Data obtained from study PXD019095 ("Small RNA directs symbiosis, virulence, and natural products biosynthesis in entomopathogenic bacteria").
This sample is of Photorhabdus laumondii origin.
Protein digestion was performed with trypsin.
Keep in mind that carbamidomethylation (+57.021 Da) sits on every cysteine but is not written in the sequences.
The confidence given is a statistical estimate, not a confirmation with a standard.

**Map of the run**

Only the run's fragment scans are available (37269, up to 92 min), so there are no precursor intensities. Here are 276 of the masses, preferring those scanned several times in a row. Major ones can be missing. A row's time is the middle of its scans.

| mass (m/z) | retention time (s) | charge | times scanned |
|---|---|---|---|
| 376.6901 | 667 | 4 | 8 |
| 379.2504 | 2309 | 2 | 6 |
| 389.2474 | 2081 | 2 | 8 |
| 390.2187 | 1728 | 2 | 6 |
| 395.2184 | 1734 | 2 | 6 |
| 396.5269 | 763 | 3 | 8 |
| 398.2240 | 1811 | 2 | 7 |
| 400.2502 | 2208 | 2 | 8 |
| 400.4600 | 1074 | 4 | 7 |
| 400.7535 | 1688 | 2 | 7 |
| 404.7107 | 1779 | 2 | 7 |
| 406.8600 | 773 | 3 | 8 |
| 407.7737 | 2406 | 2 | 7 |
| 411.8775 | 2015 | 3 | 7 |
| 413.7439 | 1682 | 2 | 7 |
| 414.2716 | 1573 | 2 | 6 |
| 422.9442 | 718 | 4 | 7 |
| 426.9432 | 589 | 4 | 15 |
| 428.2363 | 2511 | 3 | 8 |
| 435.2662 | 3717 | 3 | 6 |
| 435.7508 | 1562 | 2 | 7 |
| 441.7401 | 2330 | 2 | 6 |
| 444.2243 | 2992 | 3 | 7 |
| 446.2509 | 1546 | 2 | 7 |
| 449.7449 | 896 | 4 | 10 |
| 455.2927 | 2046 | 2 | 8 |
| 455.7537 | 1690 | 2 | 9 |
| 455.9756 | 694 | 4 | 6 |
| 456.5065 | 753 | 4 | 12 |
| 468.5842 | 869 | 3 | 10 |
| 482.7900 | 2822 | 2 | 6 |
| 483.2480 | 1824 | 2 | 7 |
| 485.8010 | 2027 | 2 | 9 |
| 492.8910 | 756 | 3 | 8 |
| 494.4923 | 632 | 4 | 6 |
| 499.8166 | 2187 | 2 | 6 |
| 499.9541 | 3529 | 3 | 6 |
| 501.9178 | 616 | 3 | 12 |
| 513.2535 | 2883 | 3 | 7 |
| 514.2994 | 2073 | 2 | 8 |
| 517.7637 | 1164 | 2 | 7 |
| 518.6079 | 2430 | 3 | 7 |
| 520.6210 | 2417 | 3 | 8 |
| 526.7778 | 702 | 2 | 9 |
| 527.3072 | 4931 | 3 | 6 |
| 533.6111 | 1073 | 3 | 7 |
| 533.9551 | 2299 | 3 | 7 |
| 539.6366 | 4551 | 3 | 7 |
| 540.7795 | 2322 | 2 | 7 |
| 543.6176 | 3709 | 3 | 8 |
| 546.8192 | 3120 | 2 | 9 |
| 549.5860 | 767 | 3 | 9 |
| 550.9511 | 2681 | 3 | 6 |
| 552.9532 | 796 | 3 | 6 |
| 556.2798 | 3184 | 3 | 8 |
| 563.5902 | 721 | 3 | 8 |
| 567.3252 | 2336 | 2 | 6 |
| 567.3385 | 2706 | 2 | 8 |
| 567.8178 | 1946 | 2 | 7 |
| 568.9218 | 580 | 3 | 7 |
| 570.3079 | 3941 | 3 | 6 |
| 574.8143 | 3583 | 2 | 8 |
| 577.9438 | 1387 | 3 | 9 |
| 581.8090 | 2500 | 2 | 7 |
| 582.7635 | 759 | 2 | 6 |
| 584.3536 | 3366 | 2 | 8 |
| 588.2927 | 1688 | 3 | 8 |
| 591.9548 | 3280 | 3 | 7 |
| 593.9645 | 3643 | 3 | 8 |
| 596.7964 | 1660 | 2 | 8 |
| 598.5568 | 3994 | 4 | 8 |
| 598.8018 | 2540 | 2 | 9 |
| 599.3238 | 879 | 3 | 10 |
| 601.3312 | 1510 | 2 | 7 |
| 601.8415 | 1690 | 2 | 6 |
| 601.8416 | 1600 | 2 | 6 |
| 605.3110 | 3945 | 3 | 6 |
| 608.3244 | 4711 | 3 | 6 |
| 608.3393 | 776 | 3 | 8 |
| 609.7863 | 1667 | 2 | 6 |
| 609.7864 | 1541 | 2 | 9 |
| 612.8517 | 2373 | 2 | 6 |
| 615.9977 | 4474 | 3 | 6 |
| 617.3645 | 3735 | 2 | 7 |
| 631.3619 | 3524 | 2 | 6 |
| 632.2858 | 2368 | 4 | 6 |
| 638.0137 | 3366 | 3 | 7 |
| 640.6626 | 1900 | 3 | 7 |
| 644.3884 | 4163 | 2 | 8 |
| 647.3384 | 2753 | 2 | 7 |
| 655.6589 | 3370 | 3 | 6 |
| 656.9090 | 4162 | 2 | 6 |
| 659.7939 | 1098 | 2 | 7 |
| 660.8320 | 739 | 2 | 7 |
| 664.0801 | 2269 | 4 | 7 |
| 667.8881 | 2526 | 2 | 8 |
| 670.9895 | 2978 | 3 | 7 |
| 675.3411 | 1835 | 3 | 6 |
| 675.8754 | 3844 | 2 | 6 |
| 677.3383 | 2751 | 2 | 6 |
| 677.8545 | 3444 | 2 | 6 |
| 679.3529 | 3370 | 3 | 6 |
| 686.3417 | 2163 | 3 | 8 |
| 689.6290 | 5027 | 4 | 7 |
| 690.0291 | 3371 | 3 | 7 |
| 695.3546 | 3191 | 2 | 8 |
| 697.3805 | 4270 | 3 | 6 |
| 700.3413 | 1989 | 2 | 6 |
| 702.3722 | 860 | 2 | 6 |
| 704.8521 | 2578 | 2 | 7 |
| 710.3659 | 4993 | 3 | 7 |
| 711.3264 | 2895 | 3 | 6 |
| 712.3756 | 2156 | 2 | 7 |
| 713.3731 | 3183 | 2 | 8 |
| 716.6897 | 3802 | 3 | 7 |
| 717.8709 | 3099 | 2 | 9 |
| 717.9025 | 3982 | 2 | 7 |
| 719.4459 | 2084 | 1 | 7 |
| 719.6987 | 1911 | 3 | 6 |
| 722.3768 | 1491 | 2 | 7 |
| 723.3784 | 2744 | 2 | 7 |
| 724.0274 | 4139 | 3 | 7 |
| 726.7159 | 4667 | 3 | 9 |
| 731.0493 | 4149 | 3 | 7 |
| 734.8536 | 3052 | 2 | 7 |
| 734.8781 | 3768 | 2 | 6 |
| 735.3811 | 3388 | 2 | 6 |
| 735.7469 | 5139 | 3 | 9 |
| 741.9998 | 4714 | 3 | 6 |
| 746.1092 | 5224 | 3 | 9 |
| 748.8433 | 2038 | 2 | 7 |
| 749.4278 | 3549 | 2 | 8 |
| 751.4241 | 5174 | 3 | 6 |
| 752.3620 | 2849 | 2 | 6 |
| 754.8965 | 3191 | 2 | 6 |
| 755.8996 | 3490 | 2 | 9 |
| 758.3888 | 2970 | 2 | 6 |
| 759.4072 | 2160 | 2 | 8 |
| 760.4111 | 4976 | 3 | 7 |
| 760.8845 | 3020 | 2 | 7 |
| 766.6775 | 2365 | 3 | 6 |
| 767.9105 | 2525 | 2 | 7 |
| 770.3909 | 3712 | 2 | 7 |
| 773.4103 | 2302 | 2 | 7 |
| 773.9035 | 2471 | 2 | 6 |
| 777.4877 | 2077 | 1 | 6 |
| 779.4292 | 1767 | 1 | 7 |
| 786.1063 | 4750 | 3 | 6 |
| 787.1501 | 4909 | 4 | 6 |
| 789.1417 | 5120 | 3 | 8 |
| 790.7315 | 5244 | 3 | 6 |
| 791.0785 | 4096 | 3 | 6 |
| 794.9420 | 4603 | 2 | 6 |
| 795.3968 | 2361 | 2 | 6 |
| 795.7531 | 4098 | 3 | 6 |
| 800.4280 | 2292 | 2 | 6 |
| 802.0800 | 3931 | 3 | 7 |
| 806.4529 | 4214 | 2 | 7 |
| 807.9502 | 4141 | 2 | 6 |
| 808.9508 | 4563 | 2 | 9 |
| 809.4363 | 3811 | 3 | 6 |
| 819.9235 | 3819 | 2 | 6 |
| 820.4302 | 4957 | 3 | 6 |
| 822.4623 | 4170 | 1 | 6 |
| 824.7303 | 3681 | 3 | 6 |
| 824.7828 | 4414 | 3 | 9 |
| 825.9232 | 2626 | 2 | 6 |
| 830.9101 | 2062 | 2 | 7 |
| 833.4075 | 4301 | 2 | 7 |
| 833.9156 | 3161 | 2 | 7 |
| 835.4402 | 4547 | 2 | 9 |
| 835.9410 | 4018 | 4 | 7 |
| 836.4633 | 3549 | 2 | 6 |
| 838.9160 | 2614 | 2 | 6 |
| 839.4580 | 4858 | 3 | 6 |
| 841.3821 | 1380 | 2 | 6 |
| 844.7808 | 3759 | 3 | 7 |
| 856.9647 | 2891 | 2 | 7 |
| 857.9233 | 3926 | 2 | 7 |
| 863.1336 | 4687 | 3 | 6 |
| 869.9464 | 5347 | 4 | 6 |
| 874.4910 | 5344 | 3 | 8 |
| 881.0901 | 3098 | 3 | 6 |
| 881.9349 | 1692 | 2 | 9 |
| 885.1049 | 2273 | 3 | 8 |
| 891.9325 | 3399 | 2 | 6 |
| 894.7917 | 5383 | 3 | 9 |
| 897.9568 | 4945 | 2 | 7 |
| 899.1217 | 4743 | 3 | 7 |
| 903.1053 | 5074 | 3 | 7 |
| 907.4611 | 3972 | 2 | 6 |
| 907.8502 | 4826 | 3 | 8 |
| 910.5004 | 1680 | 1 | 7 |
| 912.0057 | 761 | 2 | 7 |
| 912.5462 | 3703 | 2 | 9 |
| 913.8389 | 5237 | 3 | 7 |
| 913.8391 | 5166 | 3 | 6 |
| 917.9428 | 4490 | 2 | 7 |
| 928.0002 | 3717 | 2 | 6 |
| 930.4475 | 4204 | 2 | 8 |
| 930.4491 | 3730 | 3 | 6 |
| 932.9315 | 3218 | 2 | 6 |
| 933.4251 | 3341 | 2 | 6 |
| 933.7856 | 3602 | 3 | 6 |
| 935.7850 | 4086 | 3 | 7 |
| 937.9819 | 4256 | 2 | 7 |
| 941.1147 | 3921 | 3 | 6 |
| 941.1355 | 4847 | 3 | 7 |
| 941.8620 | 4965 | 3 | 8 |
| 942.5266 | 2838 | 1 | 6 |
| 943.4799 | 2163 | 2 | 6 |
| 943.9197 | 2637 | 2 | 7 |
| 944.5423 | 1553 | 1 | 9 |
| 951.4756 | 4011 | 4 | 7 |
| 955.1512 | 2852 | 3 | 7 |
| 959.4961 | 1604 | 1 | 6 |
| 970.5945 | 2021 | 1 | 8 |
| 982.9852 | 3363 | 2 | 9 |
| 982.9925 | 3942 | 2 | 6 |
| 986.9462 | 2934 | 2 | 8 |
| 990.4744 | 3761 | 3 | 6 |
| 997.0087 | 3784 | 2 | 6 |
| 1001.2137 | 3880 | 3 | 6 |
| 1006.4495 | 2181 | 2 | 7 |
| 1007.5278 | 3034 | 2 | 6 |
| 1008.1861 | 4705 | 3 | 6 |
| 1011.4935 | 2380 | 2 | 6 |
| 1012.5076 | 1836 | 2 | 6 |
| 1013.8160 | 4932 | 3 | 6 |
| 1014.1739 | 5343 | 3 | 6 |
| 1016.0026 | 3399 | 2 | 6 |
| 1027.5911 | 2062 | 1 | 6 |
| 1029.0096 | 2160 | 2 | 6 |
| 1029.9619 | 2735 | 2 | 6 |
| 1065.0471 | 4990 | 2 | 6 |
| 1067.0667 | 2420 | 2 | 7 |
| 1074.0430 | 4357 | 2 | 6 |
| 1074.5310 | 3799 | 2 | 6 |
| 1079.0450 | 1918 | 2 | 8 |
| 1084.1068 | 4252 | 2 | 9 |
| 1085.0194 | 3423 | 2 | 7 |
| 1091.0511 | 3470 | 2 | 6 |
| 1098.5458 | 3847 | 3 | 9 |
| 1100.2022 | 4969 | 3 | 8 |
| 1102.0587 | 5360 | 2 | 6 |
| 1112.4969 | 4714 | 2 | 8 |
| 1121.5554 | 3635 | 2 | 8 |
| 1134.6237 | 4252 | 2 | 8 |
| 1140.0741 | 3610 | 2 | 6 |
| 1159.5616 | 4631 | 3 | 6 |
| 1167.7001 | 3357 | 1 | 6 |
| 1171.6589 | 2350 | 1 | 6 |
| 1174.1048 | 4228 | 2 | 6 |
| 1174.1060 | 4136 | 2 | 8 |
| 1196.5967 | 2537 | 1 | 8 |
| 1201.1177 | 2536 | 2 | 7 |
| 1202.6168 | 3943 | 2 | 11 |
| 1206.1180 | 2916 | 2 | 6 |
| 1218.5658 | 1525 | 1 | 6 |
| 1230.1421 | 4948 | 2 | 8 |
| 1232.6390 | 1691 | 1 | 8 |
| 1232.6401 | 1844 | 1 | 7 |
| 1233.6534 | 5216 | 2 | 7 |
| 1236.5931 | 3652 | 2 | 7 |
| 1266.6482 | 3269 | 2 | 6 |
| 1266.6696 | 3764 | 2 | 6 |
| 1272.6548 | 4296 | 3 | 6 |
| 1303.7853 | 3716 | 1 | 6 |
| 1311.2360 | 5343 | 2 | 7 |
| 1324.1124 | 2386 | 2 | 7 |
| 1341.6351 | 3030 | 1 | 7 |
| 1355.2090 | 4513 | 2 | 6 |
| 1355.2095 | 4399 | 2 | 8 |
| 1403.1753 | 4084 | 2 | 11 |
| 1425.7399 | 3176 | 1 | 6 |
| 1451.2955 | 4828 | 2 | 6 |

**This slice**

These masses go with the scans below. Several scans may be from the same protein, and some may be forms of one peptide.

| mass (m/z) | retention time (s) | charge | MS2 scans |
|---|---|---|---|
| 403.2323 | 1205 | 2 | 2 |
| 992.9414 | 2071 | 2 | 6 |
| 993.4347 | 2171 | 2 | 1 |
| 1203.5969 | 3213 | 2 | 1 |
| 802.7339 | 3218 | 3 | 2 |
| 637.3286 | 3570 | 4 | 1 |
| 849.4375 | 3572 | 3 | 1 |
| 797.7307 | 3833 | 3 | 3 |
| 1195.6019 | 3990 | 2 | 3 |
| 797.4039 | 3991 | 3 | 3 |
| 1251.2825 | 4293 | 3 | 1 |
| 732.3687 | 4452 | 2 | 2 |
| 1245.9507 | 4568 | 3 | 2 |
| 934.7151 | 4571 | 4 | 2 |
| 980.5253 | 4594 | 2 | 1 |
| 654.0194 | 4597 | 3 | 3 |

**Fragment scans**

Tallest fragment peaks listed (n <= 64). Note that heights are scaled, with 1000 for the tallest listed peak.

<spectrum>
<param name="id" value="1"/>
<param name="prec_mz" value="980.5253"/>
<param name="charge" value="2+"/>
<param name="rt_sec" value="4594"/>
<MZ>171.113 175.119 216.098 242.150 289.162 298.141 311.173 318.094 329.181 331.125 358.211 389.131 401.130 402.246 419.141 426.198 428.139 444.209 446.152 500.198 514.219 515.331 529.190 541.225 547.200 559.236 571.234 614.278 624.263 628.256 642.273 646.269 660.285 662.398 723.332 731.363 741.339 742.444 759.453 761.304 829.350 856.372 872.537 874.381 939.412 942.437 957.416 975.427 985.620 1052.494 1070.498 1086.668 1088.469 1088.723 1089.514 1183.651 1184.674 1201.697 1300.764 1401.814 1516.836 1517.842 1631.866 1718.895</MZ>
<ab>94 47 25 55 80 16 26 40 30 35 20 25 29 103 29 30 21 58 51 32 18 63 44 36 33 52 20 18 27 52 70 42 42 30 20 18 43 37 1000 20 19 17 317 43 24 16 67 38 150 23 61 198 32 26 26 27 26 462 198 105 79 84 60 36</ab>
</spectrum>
Plausible peptides:
1. IGASDDTVDTLLPFLLNR 99%
Fragment annotation:
759.453	y6
1201.697	y10
872.537	y7
1300.764	y11
1086.668	y9
985.620	y8
1401.814	y12
402.246	y3
171.113	b2
1517.842	y13 isotope
289.162	y2
1516.836	y13
642.273	b7-H2O
957.416	b10-H2O
515.331	y4
1070.498	b11-H2O
1631.866	y14
444.209	b5
242.150	b3
559.236	b6
175.119	y1
874.381	b9
741.339	b8-H2O
660.285	b7
318.094	int. SDD
975.427	b10
541.225	b6-H2O
1718.895	y15
331.125	int. GASD
426.198	b5-H2O
329.181	b4
662.398	y5
419.141	int. SDDT
1184.674	y10-NH3
311.173	b4-H2O
389.131	int. ASDD
216.098	int. GAS
358.211	int. LPF
856.372	b9-H2O

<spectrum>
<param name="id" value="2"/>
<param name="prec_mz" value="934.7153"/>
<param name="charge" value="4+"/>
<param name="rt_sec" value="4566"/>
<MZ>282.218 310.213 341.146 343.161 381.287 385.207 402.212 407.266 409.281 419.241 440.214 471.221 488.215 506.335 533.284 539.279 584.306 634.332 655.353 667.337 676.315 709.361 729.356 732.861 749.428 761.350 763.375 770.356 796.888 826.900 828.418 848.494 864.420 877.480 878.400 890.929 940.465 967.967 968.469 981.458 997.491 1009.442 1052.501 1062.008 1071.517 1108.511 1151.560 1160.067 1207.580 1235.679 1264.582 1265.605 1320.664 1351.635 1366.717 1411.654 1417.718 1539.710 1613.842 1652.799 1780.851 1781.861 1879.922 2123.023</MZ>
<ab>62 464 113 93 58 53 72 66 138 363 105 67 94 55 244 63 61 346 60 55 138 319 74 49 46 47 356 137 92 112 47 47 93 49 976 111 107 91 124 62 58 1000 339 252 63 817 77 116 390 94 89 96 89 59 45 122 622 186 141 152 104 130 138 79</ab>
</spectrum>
Plausible peptides:
1. STPVLWHCAPDFQLQVNEPVPLVVMDETNPFR 99%
Fragment annotation:
1009.442	y8
878.400	y7
1108.511	y9
1417.718	y12
310.213	int. PVL
1207.580	y10
419.241	y3
763.375	y6
634.332	y5
1052.501	b9
709.361	y12^2+
1062.008	b18^2+
533.284	y4
1539.710	b13
1652.799	b14
1613.842	y14
409.281	int. VPLV
1879.922	b16
770.356	b13^2+
1781.861	b15 isotope
1411.654	b12
1160.067	b20^2+
341.146	int. NEP
826.900	b14^2+
890.929	b15^2+
940.465	b16^2+
440.214	int. VNEP
1780.851	b15
1265.605	b11 isotope
488.215	int. PDFQ
343.161	int. VNE
1320.664	y11
1264.582	b11
2123.023	b18
1151.560	b20-NH3^2+
729.356	int. PDFQLQ
402.212	y3-NH3
471.221	int. QVNE
407.266	int. PVPL
981.458	b8
655.353	int. PLVVMD
997.491	b17^2+
506.335	int. PVPLV
385.207	b4
761.350	b13-H2O^2+

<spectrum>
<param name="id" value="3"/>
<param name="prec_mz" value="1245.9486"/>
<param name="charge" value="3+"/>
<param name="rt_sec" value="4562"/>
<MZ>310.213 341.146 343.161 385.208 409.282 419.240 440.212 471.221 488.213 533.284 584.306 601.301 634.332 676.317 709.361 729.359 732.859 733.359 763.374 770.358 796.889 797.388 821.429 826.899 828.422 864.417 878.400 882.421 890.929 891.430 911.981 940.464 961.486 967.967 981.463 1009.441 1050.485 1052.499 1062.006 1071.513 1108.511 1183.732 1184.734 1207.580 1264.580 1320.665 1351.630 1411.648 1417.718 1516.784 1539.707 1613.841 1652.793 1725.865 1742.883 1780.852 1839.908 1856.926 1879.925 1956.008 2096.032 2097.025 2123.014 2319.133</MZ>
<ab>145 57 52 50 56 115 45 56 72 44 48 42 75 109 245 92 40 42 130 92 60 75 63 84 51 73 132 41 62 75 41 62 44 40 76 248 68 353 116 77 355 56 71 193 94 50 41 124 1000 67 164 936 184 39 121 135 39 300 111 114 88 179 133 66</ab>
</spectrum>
The same neutral mass as scan 2, at another charge and at about the same time. The peaks in common include that scan's y7, y8, y9, y10, y11, y12, y12^2+ and y14.
Plausible peptides:
1. STPVLWHCAPDFQLQVNEPVPLVVMDETNPFR 99%
Fragment annotation:
1417.718	y12
1613.841	y14
1108.511	y9
1052.499	b9
1856.926	y16
1009.441	y8
709.361	y12^2+
1207.580	y10
1652.793	b14
1539.707	b13
310.213	int. PVL
1780.852	b15
2123.014	b18
878.400	y7
763.374	y6
1411.648	b12
1742.883	y15
1062.006	b18^2+
419.240	y3
1956.008	y17
1879.925	b16
1264.580	b11
729.359	int. PDFQLQ
770.358	b13^2+
826.899	b14^2+
981.463	b8
891.430	b15^2+ isotope
634.332	y5
488.213	int. PDFQ
1516.784	y13
2319.133	b20
821.429	b7
890.929	b15^2+
940.464	b16^2+
341.146	int. NEP
409.282	int. VPLV
471.221	int. QVNE
343.161	int. VNE
1320.665	y11
385.208	b4
440.212	int. VNEP
533.284	y4
601.301	int. PDFQL
882.421	b15-NH3^2+
1725.865	y29^2+
1839.908	y16-NH3

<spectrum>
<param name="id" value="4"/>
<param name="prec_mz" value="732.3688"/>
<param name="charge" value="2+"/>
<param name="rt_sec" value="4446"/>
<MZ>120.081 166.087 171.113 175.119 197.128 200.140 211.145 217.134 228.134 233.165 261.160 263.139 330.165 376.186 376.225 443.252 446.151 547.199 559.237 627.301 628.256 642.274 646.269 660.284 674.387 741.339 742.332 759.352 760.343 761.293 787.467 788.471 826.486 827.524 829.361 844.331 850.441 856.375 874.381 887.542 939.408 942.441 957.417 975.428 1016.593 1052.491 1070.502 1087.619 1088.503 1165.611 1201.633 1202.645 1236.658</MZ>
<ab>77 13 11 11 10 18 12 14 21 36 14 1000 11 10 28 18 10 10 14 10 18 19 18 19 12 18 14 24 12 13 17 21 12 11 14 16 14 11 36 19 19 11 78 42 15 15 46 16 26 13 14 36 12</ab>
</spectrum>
Compared with scan 1, the neutral mass is about 496.31 Da lighter. Recurring here: that scan's b2, b6, b7, b9 and b10. Moved by the same mass: that scan's y5 to 166.087 (y1 here), y6 to 263.139 (y2 here), y7 to 376.225 (y3 here).
Plausible peptides:
1. IGASDDTVDTLLPF 99%
Fragment annotation:
263.139	y2
957.417	b10-H2O
120.081	immonium F
1070.502	b11-H2O
975.428	b10
874.381	b9
376.225	y3
1088.503	b11
759.352	b8
660.284	b7
642.274	b7-H2O
741.339	b8-H2O
443.252	int. DTLL
742.332	b8-H2O isotope
559.237	b6
166.087	y1
760.343	b8 isotope
211.145	int. LP
330.165	int. DTL
856.375	b9-H2O
171.113	b2

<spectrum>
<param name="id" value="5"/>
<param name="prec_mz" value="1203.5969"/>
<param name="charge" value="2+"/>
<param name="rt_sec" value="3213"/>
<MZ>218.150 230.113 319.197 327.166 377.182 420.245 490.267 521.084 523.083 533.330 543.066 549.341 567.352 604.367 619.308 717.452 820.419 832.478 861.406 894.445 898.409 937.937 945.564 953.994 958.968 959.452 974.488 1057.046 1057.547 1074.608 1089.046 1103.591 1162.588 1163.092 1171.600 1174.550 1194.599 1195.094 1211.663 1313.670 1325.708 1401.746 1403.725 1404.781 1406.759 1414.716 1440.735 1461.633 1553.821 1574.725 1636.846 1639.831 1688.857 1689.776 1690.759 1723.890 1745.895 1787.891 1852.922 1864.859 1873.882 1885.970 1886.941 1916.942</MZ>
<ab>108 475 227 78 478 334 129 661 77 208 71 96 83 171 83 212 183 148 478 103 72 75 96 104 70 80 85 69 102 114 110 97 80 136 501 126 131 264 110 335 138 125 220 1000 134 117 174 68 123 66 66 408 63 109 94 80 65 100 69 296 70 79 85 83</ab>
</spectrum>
Plausible peptides:
1. TQFIESM(ox)LDNHEIDLALTTAK 99%
Fragment annotation:
1171.600	p-CH4SO^2+
377.182	b3
230.113	b2
420.245	y4
1195.094	p-NH3^2+
319.197	y3
717.452	y7
533.330	y5
1440.735	y13
604.367	y6
832.478	y8
1325.708	y12
1194.599	p-H2O^2+
490.267	b4
1553.821	y14
1074.608	y10
1089.046	y19^2+
1211.663	y11
218.150	y2
894.445	y16^2+
1057.547	y19-CH4SO^2+ isotope
1787.891	y16
945.564	y9
619.308	b5
1916.942	y17
1723.890	y16-CH4SO
958.968	y17^2+
1873.882	b16
1852.922	y17-CH4SO
1057.046	y19-CH4SO^2+
1461.633	b12
1574.725	b13
1636.846	y15-CH4SO

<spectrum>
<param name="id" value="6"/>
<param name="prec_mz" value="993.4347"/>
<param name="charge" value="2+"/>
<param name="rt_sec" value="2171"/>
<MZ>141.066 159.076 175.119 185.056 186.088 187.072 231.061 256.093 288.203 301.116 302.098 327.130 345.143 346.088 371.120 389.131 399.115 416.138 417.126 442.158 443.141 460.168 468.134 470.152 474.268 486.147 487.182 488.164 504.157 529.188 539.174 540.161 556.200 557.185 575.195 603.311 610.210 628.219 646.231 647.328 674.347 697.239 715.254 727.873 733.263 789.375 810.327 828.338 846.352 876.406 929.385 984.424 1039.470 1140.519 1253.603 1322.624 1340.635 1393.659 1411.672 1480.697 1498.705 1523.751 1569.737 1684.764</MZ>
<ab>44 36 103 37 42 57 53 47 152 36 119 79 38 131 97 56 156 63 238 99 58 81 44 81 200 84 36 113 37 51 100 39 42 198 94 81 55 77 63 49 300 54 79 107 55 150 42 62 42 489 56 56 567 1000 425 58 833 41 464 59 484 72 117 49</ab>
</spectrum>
Plausible peptides:
1. AN(deam)DDASASLTYSDAEGELR 95%
Fragment annotation:
1140.519	y10
1340.635	y12
1039.470	y9
876.406	y8
1498.705	y14
1411.672	y13
1253.603	y11
674.347	y6
417.126	b4
474.268	y4
557.185	b6-H2O
399.115	b4-H2O
288.203	y2
789.375	y7
346.088	int. N(deam)DD
302.098	b3
1569.737	y15
488.164	b5
175.119	y1
575.195	b6
470.152	b5-H2O
603.311	y5
460.168	a5
715.254	b8-H2O
628.219	b7-H2O
646.231	b7
828.338	b9-H2O
1480.697	y14-H2O
1322.624	y12-H2O
187.072	b2
389.131	a4
984.424	p-H2O^2+
929.385	b10-H2O
733.263	b8
231.061	int. N(deam)D
1684.764	y16
846.352	b9
1393.659	y13-H2O
345.143	int. DASA
159.076	a2

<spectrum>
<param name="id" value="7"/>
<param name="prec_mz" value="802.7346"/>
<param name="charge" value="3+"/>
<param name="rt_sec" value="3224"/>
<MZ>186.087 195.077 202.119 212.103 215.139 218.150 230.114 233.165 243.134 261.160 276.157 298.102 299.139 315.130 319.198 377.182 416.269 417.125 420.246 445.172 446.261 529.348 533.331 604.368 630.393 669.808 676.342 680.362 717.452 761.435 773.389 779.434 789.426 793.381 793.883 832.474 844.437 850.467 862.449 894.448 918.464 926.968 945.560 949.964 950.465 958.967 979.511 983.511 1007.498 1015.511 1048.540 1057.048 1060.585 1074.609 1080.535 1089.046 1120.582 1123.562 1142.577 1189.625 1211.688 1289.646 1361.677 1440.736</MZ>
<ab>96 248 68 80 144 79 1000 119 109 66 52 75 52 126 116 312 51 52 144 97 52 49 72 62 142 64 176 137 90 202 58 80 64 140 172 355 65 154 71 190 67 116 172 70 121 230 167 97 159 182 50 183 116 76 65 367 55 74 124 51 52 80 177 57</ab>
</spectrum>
The same neutral mass as scan 5, in a different charge state and at about the same time. The peaks in common include scan 5's y7, y8, y9, y10, y13, y16^2+, y17^2+ and y19^2+.
Plausible peptides:
1. TQFIESM(ox)LDNHEIDLALTTAK 99%
Fragment annotation:
230.114	b2
1089.046	y19^2+
832.474	y8
377.182	b3
958.967	y17^2+
894.448	y16^2+
1057.048	y19-CH4SO^2+
1015.511	y18^2+
945.560	y9
215.139	int. LT
420.246	y4
950.465	y17-NH3^2+
233.165	int. FI-CO
926.968	y17-CH4SO^2+
319.198	y3
243.134	int. IE
983.511	y18-CH4SO^2+
717.452	y7
212.103	b2-H2O
218.150	y2
1074.609	y10
533.331	y5
862.449	y16-CH4SO^2+
949.964	y17-H2O^2+
202.119	a2
261.160	int. FI
1080.535	y19-NH3^2+
604.368	y6
1440.736	y13

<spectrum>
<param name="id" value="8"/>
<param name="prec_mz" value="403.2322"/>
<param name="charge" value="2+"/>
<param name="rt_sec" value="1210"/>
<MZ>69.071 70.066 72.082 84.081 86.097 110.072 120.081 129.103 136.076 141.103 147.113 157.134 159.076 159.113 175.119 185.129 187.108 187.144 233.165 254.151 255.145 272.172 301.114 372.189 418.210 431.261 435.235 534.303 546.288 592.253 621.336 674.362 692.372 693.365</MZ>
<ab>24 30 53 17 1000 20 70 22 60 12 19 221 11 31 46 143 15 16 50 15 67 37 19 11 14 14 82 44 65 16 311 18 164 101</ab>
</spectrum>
Plausible peptides:
1. IASVYPR 99%
Fragment annotation:
86.097	immonium L/I
621.336	y5
157.134	a2
692.372	y6
185.129	b2
693.365	y6 isotope
435.235	y3
255.145	y2-NH3
136.076	immonium Y
72.082	immonium V
175.119	y1
272.172	y2
159.113	int. SV-CO
70.066	immonium P
674.362	y6-H2O
254.151	b3-H2O
187.108	int. SV
418.210	y3-NH3
159.076	int. AS

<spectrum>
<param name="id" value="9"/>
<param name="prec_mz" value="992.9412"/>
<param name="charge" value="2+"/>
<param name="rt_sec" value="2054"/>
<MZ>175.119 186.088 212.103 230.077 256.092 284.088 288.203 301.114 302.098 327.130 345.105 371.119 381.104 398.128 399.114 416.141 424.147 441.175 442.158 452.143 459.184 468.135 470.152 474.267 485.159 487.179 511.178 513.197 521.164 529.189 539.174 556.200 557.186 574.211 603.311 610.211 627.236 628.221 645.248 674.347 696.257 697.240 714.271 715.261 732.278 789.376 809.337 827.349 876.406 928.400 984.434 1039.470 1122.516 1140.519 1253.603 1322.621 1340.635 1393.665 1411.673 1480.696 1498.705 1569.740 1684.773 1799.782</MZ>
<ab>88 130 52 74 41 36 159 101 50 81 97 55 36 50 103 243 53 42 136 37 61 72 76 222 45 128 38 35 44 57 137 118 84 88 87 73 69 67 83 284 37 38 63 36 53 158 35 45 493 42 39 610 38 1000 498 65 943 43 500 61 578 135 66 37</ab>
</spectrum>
Compared with scan 6, this peptide measures about 0.99 Da lighter. The peaks in common include scan 6's y9, y10, y11, y12, y13, y14, y15 and y16. Moved by the same mass: scan 6's b2 to 186.088, b3 to 301.114, b4 to 416.141, b5 to 487.179, b6 to 574.211.
Plausible peptides:
1. ANDDASASLTYSDAEGELR 99%
Fragment annotation:
1140.519	y10
1340.635	y12
1039.470	y9
1498.705	y14
1411.673	y13
1253.603	y11
876.406	y8
674.347	y6
416.141	b4
474.267	y4
288.203	y2
789.376	y7
1569.740	y15
186.088	b2
487.179	b5
556.200	b6-H2O
399.114	b4-NH3
301.114	b3
345.105	int. NDD
175.119	y1
574.211	b6
603.311	y5
557.186	b6-NH3
645.248	b7
470.152	b5-NH3
230.077	int. ND
627.236	b7-H2O
628.221	b7-NH3
1684.773	y16
1322.621	y12-H2O
714.271	b8-H2O
459.184	a5
1480.696	y14-H2O
732.278	b8
302.098	int. DDA
398.128	b4-H2O
827.349	b9-H2O
1393.665	y13-H2O
928.400	b10-H2O
984.434	p-NH3^2+
1122.516	y10-H2O
1799.782	y17
284.088	b3-NH3

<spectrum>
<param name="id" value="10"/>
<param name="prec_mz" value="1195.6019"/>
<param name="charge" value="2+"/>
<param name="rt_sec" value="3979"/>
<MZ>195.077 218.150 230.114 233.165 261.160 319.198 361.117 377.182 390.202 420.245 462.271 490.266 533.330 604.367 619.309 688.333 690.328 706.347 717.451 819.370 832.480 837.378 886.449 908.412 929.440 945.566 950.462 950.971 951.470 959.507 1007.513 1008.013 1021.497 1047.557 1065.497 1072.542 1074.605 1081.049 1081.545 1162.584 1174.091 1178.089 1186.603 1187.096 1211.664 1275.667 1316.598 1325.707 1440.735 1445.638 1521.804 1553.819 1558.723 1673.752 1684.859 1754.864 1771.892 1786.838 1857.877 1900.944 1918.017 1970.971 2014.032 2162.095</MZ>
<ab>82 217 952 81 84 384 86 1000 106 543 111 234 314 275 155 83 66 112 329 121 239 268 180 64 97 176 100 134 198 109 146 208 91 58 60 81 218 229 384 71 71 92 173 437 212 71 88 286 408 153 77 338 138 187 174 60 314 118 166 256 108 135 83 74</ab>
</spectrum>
Compared with scan 5, the neutral mass is about 15.99 Da lighter. Recurring here: scan 5's y7, y8, y9, y10, y11, y12, y13 and y14. Shifted by that mass, divided by the ion's charge: that scan's b12 to 1445.638, b13 to 1558.723, b16 to 1857.877, y16 to 1771.892, y16^2+ to 886.449.
Plausible peptides:
1. TQFIESMLDNHEIDLALTTAK 99%
Fragment annotation:
377.182	b3
230.114	b2
420.245	y4
1187.096	p-NH3^2+
1440.735	y13
319.198	y3
1081.545	y19^2+ isotope
1553.819	y14
717.451	y7
1771.892	y16
533.330	y5
1325.707	y12
604.367	y6
837.378	b7
1900.944	y17
832.480	y8
490.266	b4
1081.049	y19^2+
1074.605	y10
218.150	y2
1211.664	y11
1008.013	y18^2+ isotope
951.470	y17^2+ isotope
1673.752	b14
886.449	y16^2+
945.566	y9
1684.859	y15
1186.603	p-H2O^2+
1857.877	b16
619.309	b5
1445.638	b12
1007.513	y18^2+
1558.723	b13
1970.971	b17
950.971	y17^2+
819.370	b7-H2O
1786.838	b15
706.347	b6
462.271	a4
390.202	int. FIE
950.462	b8
929.440	b16^2+
1316.598	b11
261.160	int. FI
688.333	b6-H2O
2014.032	y18
233.165	int. FI-CO
1072.542	y19-NH3^2+
1754.864	y16-NH3
1065.497	b9
Probable second peptide in the scan: DMGGLPDALFVIDAEHEHIAIK (2+, m/z 1196.11): b4 361.117, y9 1047.557, y10 1162.584, y11 1275.667, y13 1521.804, y17 1918.017

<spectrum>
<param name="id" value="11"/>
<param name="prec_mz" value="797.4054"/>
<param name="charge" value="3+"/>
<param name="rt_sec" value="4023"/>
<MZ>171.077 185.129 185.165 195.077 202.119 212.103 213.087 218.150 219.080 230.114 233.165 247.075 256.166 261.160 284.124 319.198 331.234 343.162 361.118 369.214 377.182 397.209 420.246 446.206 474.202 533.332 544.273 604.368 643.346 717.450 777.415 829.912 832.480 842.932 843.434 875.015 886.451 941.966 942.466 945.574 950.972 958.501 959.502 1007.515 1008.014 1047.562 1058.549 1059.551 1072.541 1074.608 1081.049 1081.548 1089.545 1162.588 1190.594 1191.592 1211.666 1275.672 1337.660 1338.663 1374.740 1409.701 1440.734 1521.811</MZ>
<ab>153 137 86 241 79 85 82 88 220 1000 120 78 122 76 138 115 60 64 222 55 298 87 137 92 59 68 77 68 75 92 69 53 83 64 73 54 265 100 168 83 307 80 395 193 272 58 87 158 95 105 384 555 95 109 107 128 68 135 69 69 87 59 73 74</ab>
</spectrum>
The same neutral mass as scan 10, at another charge. Shared peaks include that scan's y8, y10, y11, y13, y16^2+, y17^2+, y18^2+ and y19^2+.
Plausible peptides:
1. TQFIESMLDNHEIDLALTTAK 99%
Fragment annotation:
230.114	b2
1081.548	y19^2+ isotope
1081.049	y19^2+
950.972	y17^2+
377.182	b3
1008.014	y18^2+ isotope
886.451	y16^2+
219.080	int. SM
1007.515	y18^2+
942.466	y17-NH3^2+
185.129	int. LA
420.246	y4
233.165	int. FI-CO
319.198	y3
1074.608	y10
941.966	y17-H2O^2+
1072.541	y19-NH3^2+
717.450	y7
218.150	y2
212.103	b2-H2O
832.480	y8
213.087	b2-NH3
202.119	a2
261.160	int. FI
843.434	y15^2+ isotope
1440.734	y13
777.415	y14^2+
533.332	y5
604.368	y6
1211.666	y11
842.932	y15^2+
343.162	int. LDN
474.202	int. MLDN

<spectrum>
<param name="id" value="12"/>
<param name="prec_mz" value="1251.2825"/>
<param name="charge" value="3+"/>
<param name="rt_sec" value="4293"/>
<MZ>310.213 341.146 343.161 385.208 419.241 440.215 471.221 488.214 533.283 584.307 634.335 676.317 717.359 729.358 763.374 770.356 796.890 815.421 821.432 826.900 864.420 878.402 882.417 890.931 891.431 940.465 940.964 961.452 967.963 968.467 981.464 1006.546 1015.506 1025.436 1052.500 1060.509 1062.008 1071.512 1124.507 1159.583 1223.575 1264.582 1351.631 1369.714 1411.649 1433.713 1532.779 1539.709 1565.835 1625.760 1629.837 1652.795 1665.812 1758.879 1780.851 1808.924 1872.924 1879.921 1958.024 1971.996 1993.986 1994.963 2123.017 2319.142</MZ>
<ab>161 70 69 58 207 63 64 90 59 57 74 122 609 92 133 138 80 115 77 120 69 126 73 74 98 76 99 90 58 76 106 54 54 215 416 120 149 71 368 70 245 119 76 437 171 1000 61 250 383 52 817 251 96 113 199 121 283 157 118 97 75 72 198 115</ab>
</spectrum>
Relative to scan 2, the neutral mass is about 15.99 Da heavier. The peaks in common include that scan's b16^2+, b18, b18^2+, y3, y4, y5, y6 and y7. Moved by the same mass, divided by the ion's charge: scan 2's y8 to 1025.436, y9 to 1124.507, y10 to 1223.575, y12 to 1433.713, y12^2+ to 717.359.
Plausible peptides:
1. STPVLWHCAPDFQLQVNEPVPLVVM(ox)DETNPFR 99%
Fragment annotation:
1433.713	y12
1629.837	y14
717.359	y12^2+
1369.714	y12-CH4SO
1052.500	b9
1565.835	y14-CH4SO
1124.507	y9
1872.924	y16
1652.795	b14
1539.709	b13
1223.575	y10
1025.436	y8
419.241	y3
1780.851	b15
2123.017	b18
1411.649	b12
310.213	int. PVL
1879.921	b16
1062.008	b18^2+
770.356	b13^2+
763.374	y6
878.402	y7
1808.924	y16-CH4SO
1060.509	y9-CH4SO
826.900	b14^2+
1264.582	b11
815.421	y14^2+
2319.142	b20
1758.879	y15
981.464	b8
940.964	b16^2+ isotope
891.431	b15^2+ isotope
1971.996	y17
729.358	int. PDFQLQ
488.214	int. PDFQ
961.452	y8-CH4SO
821.432	b7
940.465	b16^2+
634.335	y5
890.931	b15^2+
882.417	b15-NH3^2+
341.146	int. NEP
1159.583	y10-CH4SO
343.161	int. VNE
471.221	int. QVNE
440.215	int. VNEP
1532.779	y13
533.283	y4
385.208	b4

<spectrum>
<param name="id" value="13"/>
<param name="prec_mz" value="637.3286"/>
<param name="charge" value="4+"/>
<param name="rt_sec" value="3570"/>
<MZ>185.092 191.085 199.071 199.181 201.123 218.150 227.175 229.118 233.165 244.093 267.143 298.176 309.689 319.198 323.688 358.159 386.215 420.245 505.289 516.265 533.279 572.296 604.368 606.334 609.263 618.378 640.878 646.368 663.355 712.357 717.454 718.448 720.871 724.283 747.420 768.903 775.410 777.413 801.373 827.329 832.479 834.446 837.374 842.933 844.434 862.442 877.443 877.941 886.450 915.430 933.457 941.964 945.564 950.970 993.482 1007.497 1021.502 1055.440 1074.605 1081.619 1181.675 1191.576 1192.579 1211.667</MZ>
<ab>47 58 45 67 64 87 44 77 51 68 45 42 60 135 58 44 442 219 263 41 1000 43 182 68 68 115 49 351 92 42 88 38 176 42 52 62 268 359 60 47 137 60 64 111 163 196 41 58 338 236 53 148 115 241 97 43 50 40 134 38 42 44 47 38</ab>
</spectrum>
Compared with scan 11, this peptide measures about 156.09 Da heavier. The peaks in common include that scan's y7, y8, y10, y11, y14^2+, y15^2+, y16^2+ and y17^2+. Shifted by that mass: that scan's b2 to 386.215 (b3 here), b3 to 533.279 (b4 here).
Plausible peptides:
1. RTQFIESMLDNHEIDLALTTAK 99%
Fragment annotation:
533.279	b4
386.215	b3
777.413	y14^2+
646.368	b5
886.450	y16^2+
775.410	b6
505.289	a4
950.970	y17^2+
915.430	b15^2+
420.245	y4
862.442	b7
604.368	y6
720.871	y13^2+
844.434	b7-H2O
941.964	y17-H2O^2+
832.479	y8
319.198	y3
1074.605	y10
618.378	a5
945.564	y9
842.933	y15^2+
993.482	b8
663.355	y12^2+
717.454	y7
218.150	y2
229.118	int. LD
606.334	y11^2+
201.123	y2-NH3
768.903	y14-NH3^2+
801.373	b13^2+
834.446	a7
877.941	y16-NH3^2+
323.688	b5^2+
747.420	a6
267.143	b4^2+
358.159	int. EID
1007.497	b17^2+
712.357	y13-NH3^2+
877.443	y16-H2O^2+
1211.667	y11
718.448	y7 isotope

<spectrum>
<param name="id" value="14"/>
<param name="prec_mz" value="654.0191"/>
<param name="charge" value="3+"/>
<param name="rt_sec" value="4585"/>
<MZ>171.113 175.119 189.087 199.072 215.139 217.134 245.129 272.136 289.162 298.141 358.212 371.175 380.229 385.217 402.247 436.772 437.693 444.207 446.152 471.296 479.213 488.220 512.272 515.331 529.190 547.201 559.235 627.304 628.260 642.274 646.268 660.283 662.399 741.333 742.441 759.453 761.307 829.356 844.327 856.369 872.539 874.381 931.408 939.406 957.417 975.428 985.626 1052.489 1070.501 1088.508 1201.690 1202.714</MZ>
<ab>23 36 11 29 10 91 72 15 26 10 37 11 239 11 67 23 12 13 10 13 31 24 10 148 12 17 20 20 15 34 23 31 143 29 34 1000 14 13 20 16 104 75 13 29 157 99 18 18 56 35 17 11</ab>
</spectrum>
The same neutral mass as scan 1, in a different charge state and at about the same time. Shared peaks include that scan's y2, y3, y4, y5, y6, y7, y8 and y10.
Plausible peptides:
1. IGASDDTVDTLLPFLLNR 99%
Fragment annotation:
759.453	y6
380.229	y6^2+
957.417	b10-H2O
515.331	y4
662.399	y5
872.539	y7
975.428	b10
217.134	int. PF-CO
874.381	b9
245.129	int. PF
402.247	y3
1070.501	b11-H2O
358.212	int. LPF
175.119	y1
1088.508	b11
642.274	b7-H2O
660.283	b7
289.162	y2
171.113	b2
436.772	y7^2+
559.235	b6
985.626	y8
1201.690	y10
856.369	b9-H2O
272.136	y2-NH3
444.207	b5
471.296	int. LLPF
385.217	y3-NH3
215.139	int. TL

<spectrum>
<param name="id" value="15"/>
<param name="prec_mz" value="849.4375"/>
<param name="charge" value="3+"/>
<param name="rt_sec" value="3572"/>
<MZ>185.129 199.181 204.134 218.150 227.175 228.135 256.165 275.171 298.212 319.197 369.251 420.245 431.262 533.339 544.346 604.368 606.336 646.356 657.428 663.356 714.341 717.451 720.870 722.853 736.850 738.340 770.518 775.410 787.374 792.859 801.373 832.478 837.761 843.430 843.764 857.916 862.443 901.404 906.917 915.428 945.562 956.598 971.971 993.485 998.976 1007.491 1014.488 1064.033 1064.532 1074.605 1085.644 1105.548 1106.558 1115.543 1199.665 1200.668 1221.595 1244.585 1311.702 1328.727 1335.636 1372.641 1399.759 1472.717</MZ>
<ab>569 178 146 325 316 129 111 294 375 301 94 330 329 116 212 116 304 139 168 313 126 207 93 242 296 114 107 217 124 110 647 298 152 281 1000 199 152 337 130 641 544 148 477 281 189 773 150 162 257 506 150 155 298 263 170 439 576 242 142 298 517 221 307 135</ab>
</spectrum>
The same neutral mass as scan 13, at another charge and at about the same time. Shared peaks include scan 13's y6, y7, y8, y9, y10, y11^2+, y12^2+ and y13^2+.
Plausible peptides:
1. RTQFIESMLDNHEIDLALTTAK 99%
Fragment annotation:
843.764	p-NH3^3+
1007.491	b17^2+
801.373	b13^2+
915.428	b15^2+
1221.595	b10
945.562	y9
1335.636	b11
1074.605	y10
971.971	b16^2+
420.245	y4
218.150	y2
663.356	y12^2+
606.336	y11^2+
319.197	y3
1106.558	b9
832.478	y8
736.850	b12^2+
843.430	p-H2O^3+
993.485	b8
1064.532	b18^2+ isotope
775.410	b6
717.451	y7
857.916	b14^2+
998.976	b17-NH3^2+
1064.033	b18^2+
1105.548	b19-H2O^2+
862.443	b7
906.917	b15-NH3^2+
604.368	y6
792.859	b13-NH3^2+
720.870	y13^2+
Probable second peptide in the scan: IALAQDENALLLGVAGK (2+, m/z 848.49): b2 185.129, y2 204.134, y3 275.171, b3 298.212, b4 369.251, y5 431.262, y6 544.346, y7 657.428, y8 770.518, y12 1199.665

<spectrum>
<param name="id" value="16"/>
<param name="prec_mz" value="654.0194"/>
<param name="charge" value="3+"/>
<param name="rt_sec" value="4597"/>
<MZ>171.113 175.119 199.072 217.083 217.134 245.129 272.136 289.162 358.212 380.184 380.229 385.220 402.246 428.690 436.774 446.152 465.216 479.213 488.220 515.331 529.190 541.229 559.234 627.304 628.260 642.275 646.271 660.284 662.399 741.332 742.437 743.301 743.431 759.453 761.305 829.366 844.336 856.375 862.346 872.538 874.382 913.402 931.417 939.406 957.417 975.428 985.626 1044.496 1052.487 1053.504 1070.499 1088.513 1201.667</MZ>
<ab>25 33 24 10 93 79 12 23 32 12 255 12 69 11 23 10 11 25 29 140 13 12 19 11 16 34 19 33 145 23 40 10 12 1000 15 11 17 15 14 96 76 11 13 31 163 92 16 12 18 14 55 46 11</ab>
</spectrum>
Same neutral mass as scan 1, at another charge and at about the same time. Shared peaks include that scan's y1, y2, y3, y4, y5, y6, y7 and y8.
Plausible peptides:
1. IGASDDTVDTLLPFLLNR 99%
Fragment annotation:
759.453	y6
380.229	y6^2+
957.417	b10-H2O
662.399	y5
515.331	y4
872.538	y7
217.134	int. PF-CO
975.428	b10
245.129	int. PF
874.382	b9
402.246	y3
1070.499	b11-H2O
1088.513	b11
642.275	b7-H2O
660.284	b7
175.119	y1
358.212	int. LPF
171.113	b2
199.072	int. DT-H2O
436.774	y7^2+
289.162	y2
559.234	b6
985.626	y8
856.375	b9-H2O
272.136	y2-NH3
541.229	b6-H2O
385.220	y3-NH3
217.083	int. DT

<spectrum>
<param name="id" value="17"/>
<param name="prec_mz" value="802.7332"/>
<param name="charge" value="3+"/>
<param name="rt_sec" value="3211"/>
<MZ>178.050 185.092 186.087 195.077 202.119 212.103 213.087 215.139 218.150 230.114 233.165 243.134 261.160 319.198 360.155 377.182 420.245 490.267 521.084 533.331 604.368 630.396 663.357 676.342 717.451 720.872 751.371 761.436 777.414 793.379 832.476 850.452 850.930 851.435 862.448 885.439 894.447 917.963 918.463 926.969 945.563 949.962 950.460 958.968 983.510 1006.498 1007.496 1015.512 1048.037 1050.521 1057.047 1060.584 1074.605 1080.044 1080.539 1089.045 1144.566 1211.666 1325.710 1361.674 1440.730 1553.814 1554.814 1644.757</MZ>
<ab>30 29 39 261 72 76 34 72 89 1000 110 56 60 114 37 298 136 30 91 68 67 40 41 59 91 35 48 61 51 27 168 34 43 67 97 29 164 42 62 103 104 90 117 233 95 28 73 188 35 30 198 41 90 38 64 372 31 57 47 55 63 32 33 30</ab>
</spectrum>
The same neutral mass as scan 5, at another charge and at about the same time. The peaks in common include that scan's y10, y11, y12, y13, y14, y16^2+, y17^2+ and y19^2+.
Plausible peptides:
1. TQFIESM(ox)LDNHEIDLALTTAK 99%
Fragment annotation:
230.114	b2
1089.045	y19^2+
377.182	b3
958.968	y17^2+
1057.047	y19-CH4SO^2+
1015.512	y18^2+
832.476	y8
894.447	y16^2+
420.245	y4
950.460	y17-NH3^2+
319.198	y3
233.165	int. FI-CO
945.563	y9
926.969	y17-CH4SO^2+
862.448	y16-CH4SO^2+
983.510	y18-CH4SO^2+
717.451	y7
1074.605	y10
949.962	y17-H2O^2+
218.150	y2
212.103	b2-H2O
202.119	a2
215.139	int. LT
533.331	y5
604.368	y6
851.435	y15^2+ isotope
1080.539	y19-NH3^2+
1440.730	y13
261.160	int. FI
1211.666	y11
243.134	int. IE
777.414	y14^2+
1325.710	y12
850.930	y15^2+
663.357	y12^2+
1080.044	y19-H2O^2+
360.155	b3-NH3
720.872	y13^2+
213.087	b2-NH3
1554.814	y14 isotope
1553.814	y14
1144.566	y20-NH3^2+
490.267	b4
885.439	y16-H2O^2+
1006.498	y18-H2O^2+

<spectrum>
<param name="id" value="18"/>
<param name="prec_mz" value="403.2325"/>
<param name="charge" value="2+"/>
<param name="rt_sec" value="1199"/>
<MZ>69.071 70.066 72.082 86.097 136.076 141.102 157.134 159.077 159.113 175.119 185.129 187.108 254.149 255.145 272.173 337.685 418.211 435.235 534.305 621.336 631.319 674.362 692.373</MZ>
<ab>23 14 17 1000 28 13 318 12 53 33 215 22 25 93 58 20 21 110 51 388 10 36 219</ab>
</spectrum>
The same precursor as scan 8 and at about the same time. The peaks in common include that scan's b2, y1, y2, y3, y5 and y6.
Plausible peptides:
1. IASVYPR 99%
Fragment annotation:
86.097	immonium L/I
621.336	y5
157.134	a2
692.373	y6
185.129	b2
435.235	y3
255.145	y2-NH3
272.173	y2
159.113	int. SV-CO
674.362	y6-H2O
175.119	y1
136.076	immonium Y
254.149	b3-H2O
187.108	int. SV
418.211	y3-NH3
337.685	y6-H2O^2+
72.082	immonium V
70.066	immonium P
159.077	int. AS

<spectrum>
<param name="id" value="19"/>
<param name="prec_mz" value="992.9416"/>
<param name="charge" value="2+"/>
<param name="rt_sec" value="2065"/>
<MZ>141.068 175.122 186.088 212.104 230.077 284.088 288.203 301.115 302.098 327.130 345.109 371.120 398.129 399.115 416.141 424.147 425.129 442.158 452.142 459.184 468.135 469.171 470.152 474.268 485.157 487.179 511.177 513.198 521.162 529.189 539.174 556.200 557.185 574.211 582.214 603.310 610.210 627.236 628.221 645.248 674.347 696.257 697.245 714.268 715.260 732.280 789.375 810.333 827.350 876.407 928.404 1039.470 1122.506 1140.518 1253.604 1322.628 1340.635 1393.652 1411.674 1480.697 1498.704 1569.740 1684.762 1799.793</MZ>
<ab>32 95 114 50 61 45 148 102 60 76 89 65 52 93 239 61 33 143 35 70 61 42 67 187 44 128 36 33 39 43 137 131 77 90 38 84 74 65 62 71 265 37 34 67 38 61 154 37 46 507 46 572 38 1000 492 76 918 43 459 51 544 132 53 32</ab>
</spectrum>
Same precursor as scan 9 and at about the same time. The peaks in common include that scan's y10, y11, y12, y13, y14, y15, y16 and y17.
Plausible peptides:
1. ANDDASASLTYSDAEGELR 99%
Fragment annotation:
1140.518	y10
1340.635	y12
1039.470	y9
1498.704	y14
876.407	y8
1253.604	y11
1411.674	y13
674.347	y6
416.141	b4
474.268	y4
789.375	y7
288.203	y2
1569.740	y15
556.200	b6-H2O
487.179	b5
186.088	b2
301.115	b3
175.122	y1
399.115	b4-NH3
574.211	b6
345.109	int. NDD
603.310	y5
557.185	b6-NH3
1322.628	y12-H2O
645.248	b7
459.184	a5
470.152	b5-NH3
714.268	b8-H2O
627.236	b7-H2O
628.221	b7-NH3
230.077	int. ND
732.280	b8
302.098	int. DDA
1684.762	y16
398.129	b4-H2O
1480.697	y14-H2O
928.404	b10-H2O
827.350	b9-H2O
284.088	b3-NH3
1393.652	y13-H2O
469.171	b5-H2O
1122.506	y10-H2O
715.260	b8-NH3
1799.793	y17

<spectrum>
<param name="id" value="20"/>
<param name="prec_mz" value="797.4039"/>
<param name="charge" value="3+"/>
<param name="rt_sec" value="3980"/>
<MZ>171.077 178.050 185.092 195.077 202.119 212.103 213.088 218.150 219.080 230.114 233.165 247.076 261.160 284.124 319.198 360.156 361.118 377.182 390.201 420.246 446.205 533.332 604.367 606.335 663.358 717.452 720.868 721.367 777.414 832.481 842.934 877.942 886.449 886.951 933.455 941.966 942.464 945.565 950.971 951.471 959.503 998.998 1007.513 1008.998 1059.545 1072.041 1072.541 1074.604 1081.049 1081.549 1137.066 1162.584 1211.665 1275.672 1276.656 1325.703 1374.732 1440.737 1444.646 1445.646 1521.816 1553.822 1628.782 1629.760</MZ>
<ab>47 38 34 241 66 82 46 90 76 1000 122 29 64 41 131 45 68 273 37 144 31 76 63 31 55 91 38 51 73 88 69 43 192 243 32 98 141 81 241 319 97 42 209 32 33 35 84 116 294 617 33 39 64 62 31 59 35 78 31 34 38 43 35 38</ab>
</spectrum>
The same neutral mass as scan 10, at another charge and at about the same time. Recurring here: that scan's y11, y12, y13, y14, y16^2+, y17^2+, y18^2+ and y19^2+.
Plausible peptides:
1. TQFIESMLDNHEIDLALTTAK 99%
Fragment annotation:
230.114	b2
1081.549	y19^2+ isotope
951.471	y17^2+ isotope
1081.049	y19^2+
377.182	b3
886.951	y16^2+ isotope
950.971	y17^2+
1007.513	y18^2+
886.449	y16^2+
420.246	y4
942.464	y17-NH3^2+
319.198	y3
233.165	int. FI-CO
1074.604	y10
941.966	y17-H2O^2+
717.452	y7
218.150	y2
832.481	y8
1072.541	y19-NH3^2+
212.103	b2-H2O
945.565	y9
1440.737	y13
219.080	int. SM
533.332	y5
777.414	y14^2+
842.934	y15^2+
202.119	a2
261.160	int. FI
1211.665	y11
604.367	y6
1325.703	y12
663.358	y12^2+
721.367	y13^2+ isotope
213.088	b2-NH3
360.156	b3-NH3
1553.822	y14
877.942	y16-NH3^2+
998.998	y18-NH3^2+
720.868	y13^2+
390.201	int. FIE
1072.041	y19-H2O^2+
1445.646	b12
606.335	y11^2+
Probable second peptide in the scan: DMGGLPDALFVIDAEHEHIAIK (3+, m/z 797.74): b2 247.076, b4 361.118, y10 1162.584, y11 1275.672, y12 1374.732, y13 1521.816

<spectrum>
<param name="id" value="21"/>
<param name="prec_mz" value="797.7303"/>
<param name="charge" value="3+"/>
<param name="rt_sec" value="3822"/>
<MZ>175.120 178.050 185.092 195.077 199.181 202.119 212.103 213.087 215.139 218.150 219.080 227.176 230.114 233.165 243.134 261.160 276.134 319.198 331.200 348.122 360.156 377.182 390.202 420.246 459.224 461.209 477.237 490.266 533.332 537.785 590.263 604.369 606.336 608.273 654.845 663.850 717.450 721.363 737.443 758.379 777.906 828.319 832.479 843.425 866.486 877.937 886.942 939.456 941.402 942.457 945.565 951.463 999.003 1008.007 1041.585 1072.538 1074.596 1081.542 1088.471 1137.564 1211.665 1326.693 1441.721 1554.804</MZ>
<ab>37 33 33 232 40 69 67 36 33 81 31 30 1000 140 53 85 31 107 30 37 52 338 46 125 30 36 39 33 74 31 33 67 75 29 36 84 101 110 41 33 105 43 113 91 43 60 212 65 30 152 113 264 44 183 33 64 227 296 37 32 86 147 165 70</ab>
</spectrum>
Relative to scan 11, the neutral mass is about 0.97 Da heavier. The peaks in common include scan 11's y3, y4, y5, y6, y7, y8, y10 and y11. Moved by the same mass, divided by the ion's charge: that scan's y13 to 1441.721, y14^2+ to 777.906, y15^2+ to 843.425, y16^2+ to 886.942, y17^2+ to 951.463.
Plausible peptides:
1. TQFIESMLDN(deam)HEIDLALTTAK 99%
Fragment annotation:
230.114	b2
377.182	b3
1081.542	y19^2+
951.463	y17^2+
1074.596	y10
886.942	y16^2+
1008.007	y18^2+
1441.721	y13
942.457	y17-H2O^2+
1326.693	y12
233.165	int. FI-CO
420.246	y4
945.565	y9
832.479	y8
721.363	y13^2+
319.198	y3
777.906	y14^2+
717.450	y7
843.425	y15^2+
1211.665	y11
261.160	int. FI
663.850	y12^2+
218.150	y2
606.336	y11^2+
533.332	y5
1554.804	y14
202.119	a2
212.103	b2-H2O
604.369	y6
1072.538	y19-H2O^2+
877.937	y16-H2O^2+
243.134	int. IE
360.156	b3-NH3
390.202	int. FIE
999.003	y18-H2O^2+
477.237	int. FIES
348.122	int. ESM
461.209	int. IESM
213.087	b2-NH3
654.845	y12-H2O^2+
490.266	b4
215.139	int. LT
219.080	int. SM
276.134	int. QF

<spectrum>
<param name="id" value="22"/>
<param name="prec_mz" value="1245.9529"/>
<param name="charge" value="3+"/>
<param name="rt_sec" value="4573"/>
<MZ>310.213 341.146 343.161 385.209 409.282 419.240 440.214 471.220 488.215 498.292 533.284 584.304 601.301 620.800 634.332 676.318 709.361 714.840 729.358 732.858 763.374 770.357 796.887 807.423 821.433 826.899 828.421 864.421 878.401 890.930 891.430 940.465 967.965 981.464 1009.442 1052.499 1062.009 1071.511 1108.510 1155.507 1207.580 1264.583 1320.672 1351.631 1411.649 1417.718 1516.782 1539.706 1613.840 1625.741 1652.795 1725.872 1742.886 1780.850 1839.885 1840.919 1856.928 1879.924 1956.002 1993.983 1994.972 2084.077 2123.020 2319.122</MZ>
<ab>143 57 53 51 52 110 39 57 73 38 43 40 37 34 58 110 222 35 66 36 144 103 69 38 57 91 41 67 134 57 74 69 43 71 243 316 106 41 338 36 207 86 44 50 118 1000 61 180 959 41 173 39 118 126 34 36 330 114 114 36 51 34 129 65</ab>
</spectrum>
The same neutral mass as scan 2, at another charge and at about the same time. Shared peaks include that scan's y7, y8, y9, y10, y11, y12, y12^2+ and y14.
Plausible peptides:
1. STPVLWHCAPDFQLQVNEPVPLVVMDETNPFR 99%
Fragment annotation:
1417.718	y12
1613.840	y14
1108.510	y9
1856.928	y16
1052.499	b9
1009.442	y8
709.361	y12^2+
1207.580	y10
1539.706	b13
1652.795	b14
763.374	y6
310.213	int. PVL
878.401	y7
2123.020	b18
1780.850	b15
1742.886	y15
1411.649	b12
1956.002	y17
1879.924	b16
419.240	y3
1062.009	b18^2+
770.357	b13^2+
826.899	b14^2+
1264.583	b11
891.430	b15^2+ isotope
488.215	int. PDFQ
981.464	b8
940.465	b16^2+
729.358	int. PDFQLQ
2319.122	b20
1516.782	y13
634.332	y5
890.930	b15^2+
471.220	int. QVNE
341.146	int. NEP
821.433	b7
343.161	int. VNE
409.282	int. VPLV
385.209	b4
1320.672	y11
533.284	y4
1725.872	y29^2+
440.214	int. VNEP
807.423	y14^2+
498.292	b5
601.301	int. PDFQL
1839.885	y16-NH3

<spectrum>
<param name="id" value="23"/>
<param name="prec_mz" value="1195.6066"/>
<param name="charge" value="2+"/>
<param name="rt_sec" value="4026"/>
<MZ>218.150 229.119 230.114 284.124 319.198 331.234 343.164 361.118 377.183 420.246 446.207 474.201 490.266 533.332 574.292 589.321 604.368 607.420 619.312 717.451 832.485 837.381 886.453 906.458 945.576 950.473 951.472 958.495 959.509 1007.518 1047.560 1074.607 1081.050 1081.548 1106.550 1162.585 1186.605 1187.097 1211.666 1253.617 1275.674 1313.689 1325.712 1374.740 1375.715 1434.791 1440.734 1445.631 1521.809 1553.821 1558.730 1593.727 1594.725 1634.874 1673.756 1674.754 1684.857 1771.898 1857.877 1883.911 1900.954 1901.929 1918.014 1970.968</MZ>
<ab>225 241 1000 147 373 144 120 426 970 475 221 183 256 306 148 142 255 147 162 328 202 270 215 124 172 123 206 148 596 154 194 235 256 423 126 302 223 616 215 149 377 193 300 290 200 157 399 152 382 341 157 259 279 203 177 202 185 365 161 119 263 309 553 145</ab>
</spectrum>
Same neutral mass as scan 11, at another charge and at about the same time. Shared peaks include scan 11's y7, y8, y10, y11, y13, y16^2+, y18^2+ and y19^2+.
Plausible peptides:
1. TQFIESMLDNHEIDLALTTAK 99%
Fragment annotation:
230.114	b2
377.183	b3
1187.097	p-NH3^2+
420.246	y4
1081.548	y19^2+ isotope
1440.734	y13
319.198	y3
1771.898	y16
1553.821	y14
717.451	y7
1901.929	y17 isotope
533.332	y5
1325.712	y12
837.381	b7
1900.954	y17
1081.050	y19^2+
490.266	b4
604.368	y6
229.119	int. LD
1074.607	y10
218.150	y2
1186.605	p-H2O^2+
1211.666	y11
886.453	y16^2+
832.485	y8
1674.754	b14 isotope
1684.857	y15
474.201	int. MLDN
1673.756	b14
945.576	y9
619.312	b5
1857.877	b16
1558.730	b13
1007.518	y18^2+
1445.631	b12
1970.968	b17
950.473	b8
343.164	int. LDN
1883.911	y17-NH3

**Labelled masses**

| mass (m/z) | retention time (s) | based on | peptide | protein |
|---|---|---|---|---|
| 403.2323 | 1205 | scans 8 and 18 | IASVYPR | lrhA |
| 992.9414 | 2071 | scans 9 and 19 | ANDDASASLTYSDAEGELR | lrhA |
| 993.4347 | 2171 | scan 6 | AN(deam)DDASASLTYSDAEGELR | lrhA |
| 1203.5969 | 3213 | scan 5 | TQFIESM(ox)LDNHEIDLALTTAK | lrhA |
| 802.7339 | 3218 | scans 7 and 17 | TQFIESM(ox)LDNHEIDLALTTAK | lrhA |
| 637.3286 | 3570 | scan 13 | RTQFIESMLDNHEIDLALTTAK | lrhA |
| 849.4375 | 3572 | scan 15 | RTQFIESMLDNHEIDLALTTAK | lrhA |
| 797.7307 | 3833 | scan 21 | TQFIESMLDN(deam)HEIDLALTTAK | lrhA |
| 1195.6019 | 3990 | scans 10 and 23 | TQFIESMLDNHEIDLALTTAK | lrhA |
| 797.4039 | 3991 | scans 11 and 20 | TQFIESMLDNHEIDLALTTAK | lrhA |
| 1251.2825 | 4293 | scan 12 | STPVLWHCAPDFQLQVNEPVPLVVM(ox)DETNPFR | lrhA |
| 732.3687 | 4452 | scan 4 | IGASDDTVDTLLPF | lrhA |
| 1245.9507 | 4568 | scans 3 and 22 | STPVLWHCAPDFQLQVNEPVPLVVMDETNPFR | lrhA |
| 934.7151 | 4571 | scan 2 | STPVLWHCAPDFQLQVNEPVPLVVMDETNPFR | lrhA |
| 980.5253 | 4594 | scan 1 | IGASDDTVDTLLPFLLNR | lrhA |
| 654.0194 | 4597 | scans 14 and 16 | IGASDDTVDTLLPFLLNR | lrhA |

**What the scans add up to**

- Scans 1, 2, 3, 4, 5, 6, 7, 8, 9, 10, 11, 12, 13, 14, 15, 16, 17, 18, 19, 20, 21, 22 and 23: 7 peptides of Transcriptional regulator LrhA (lrhA, A0A6L9JNX2). These scans cover residues 84-127, 136-157 and 168-199 of its 309 residues.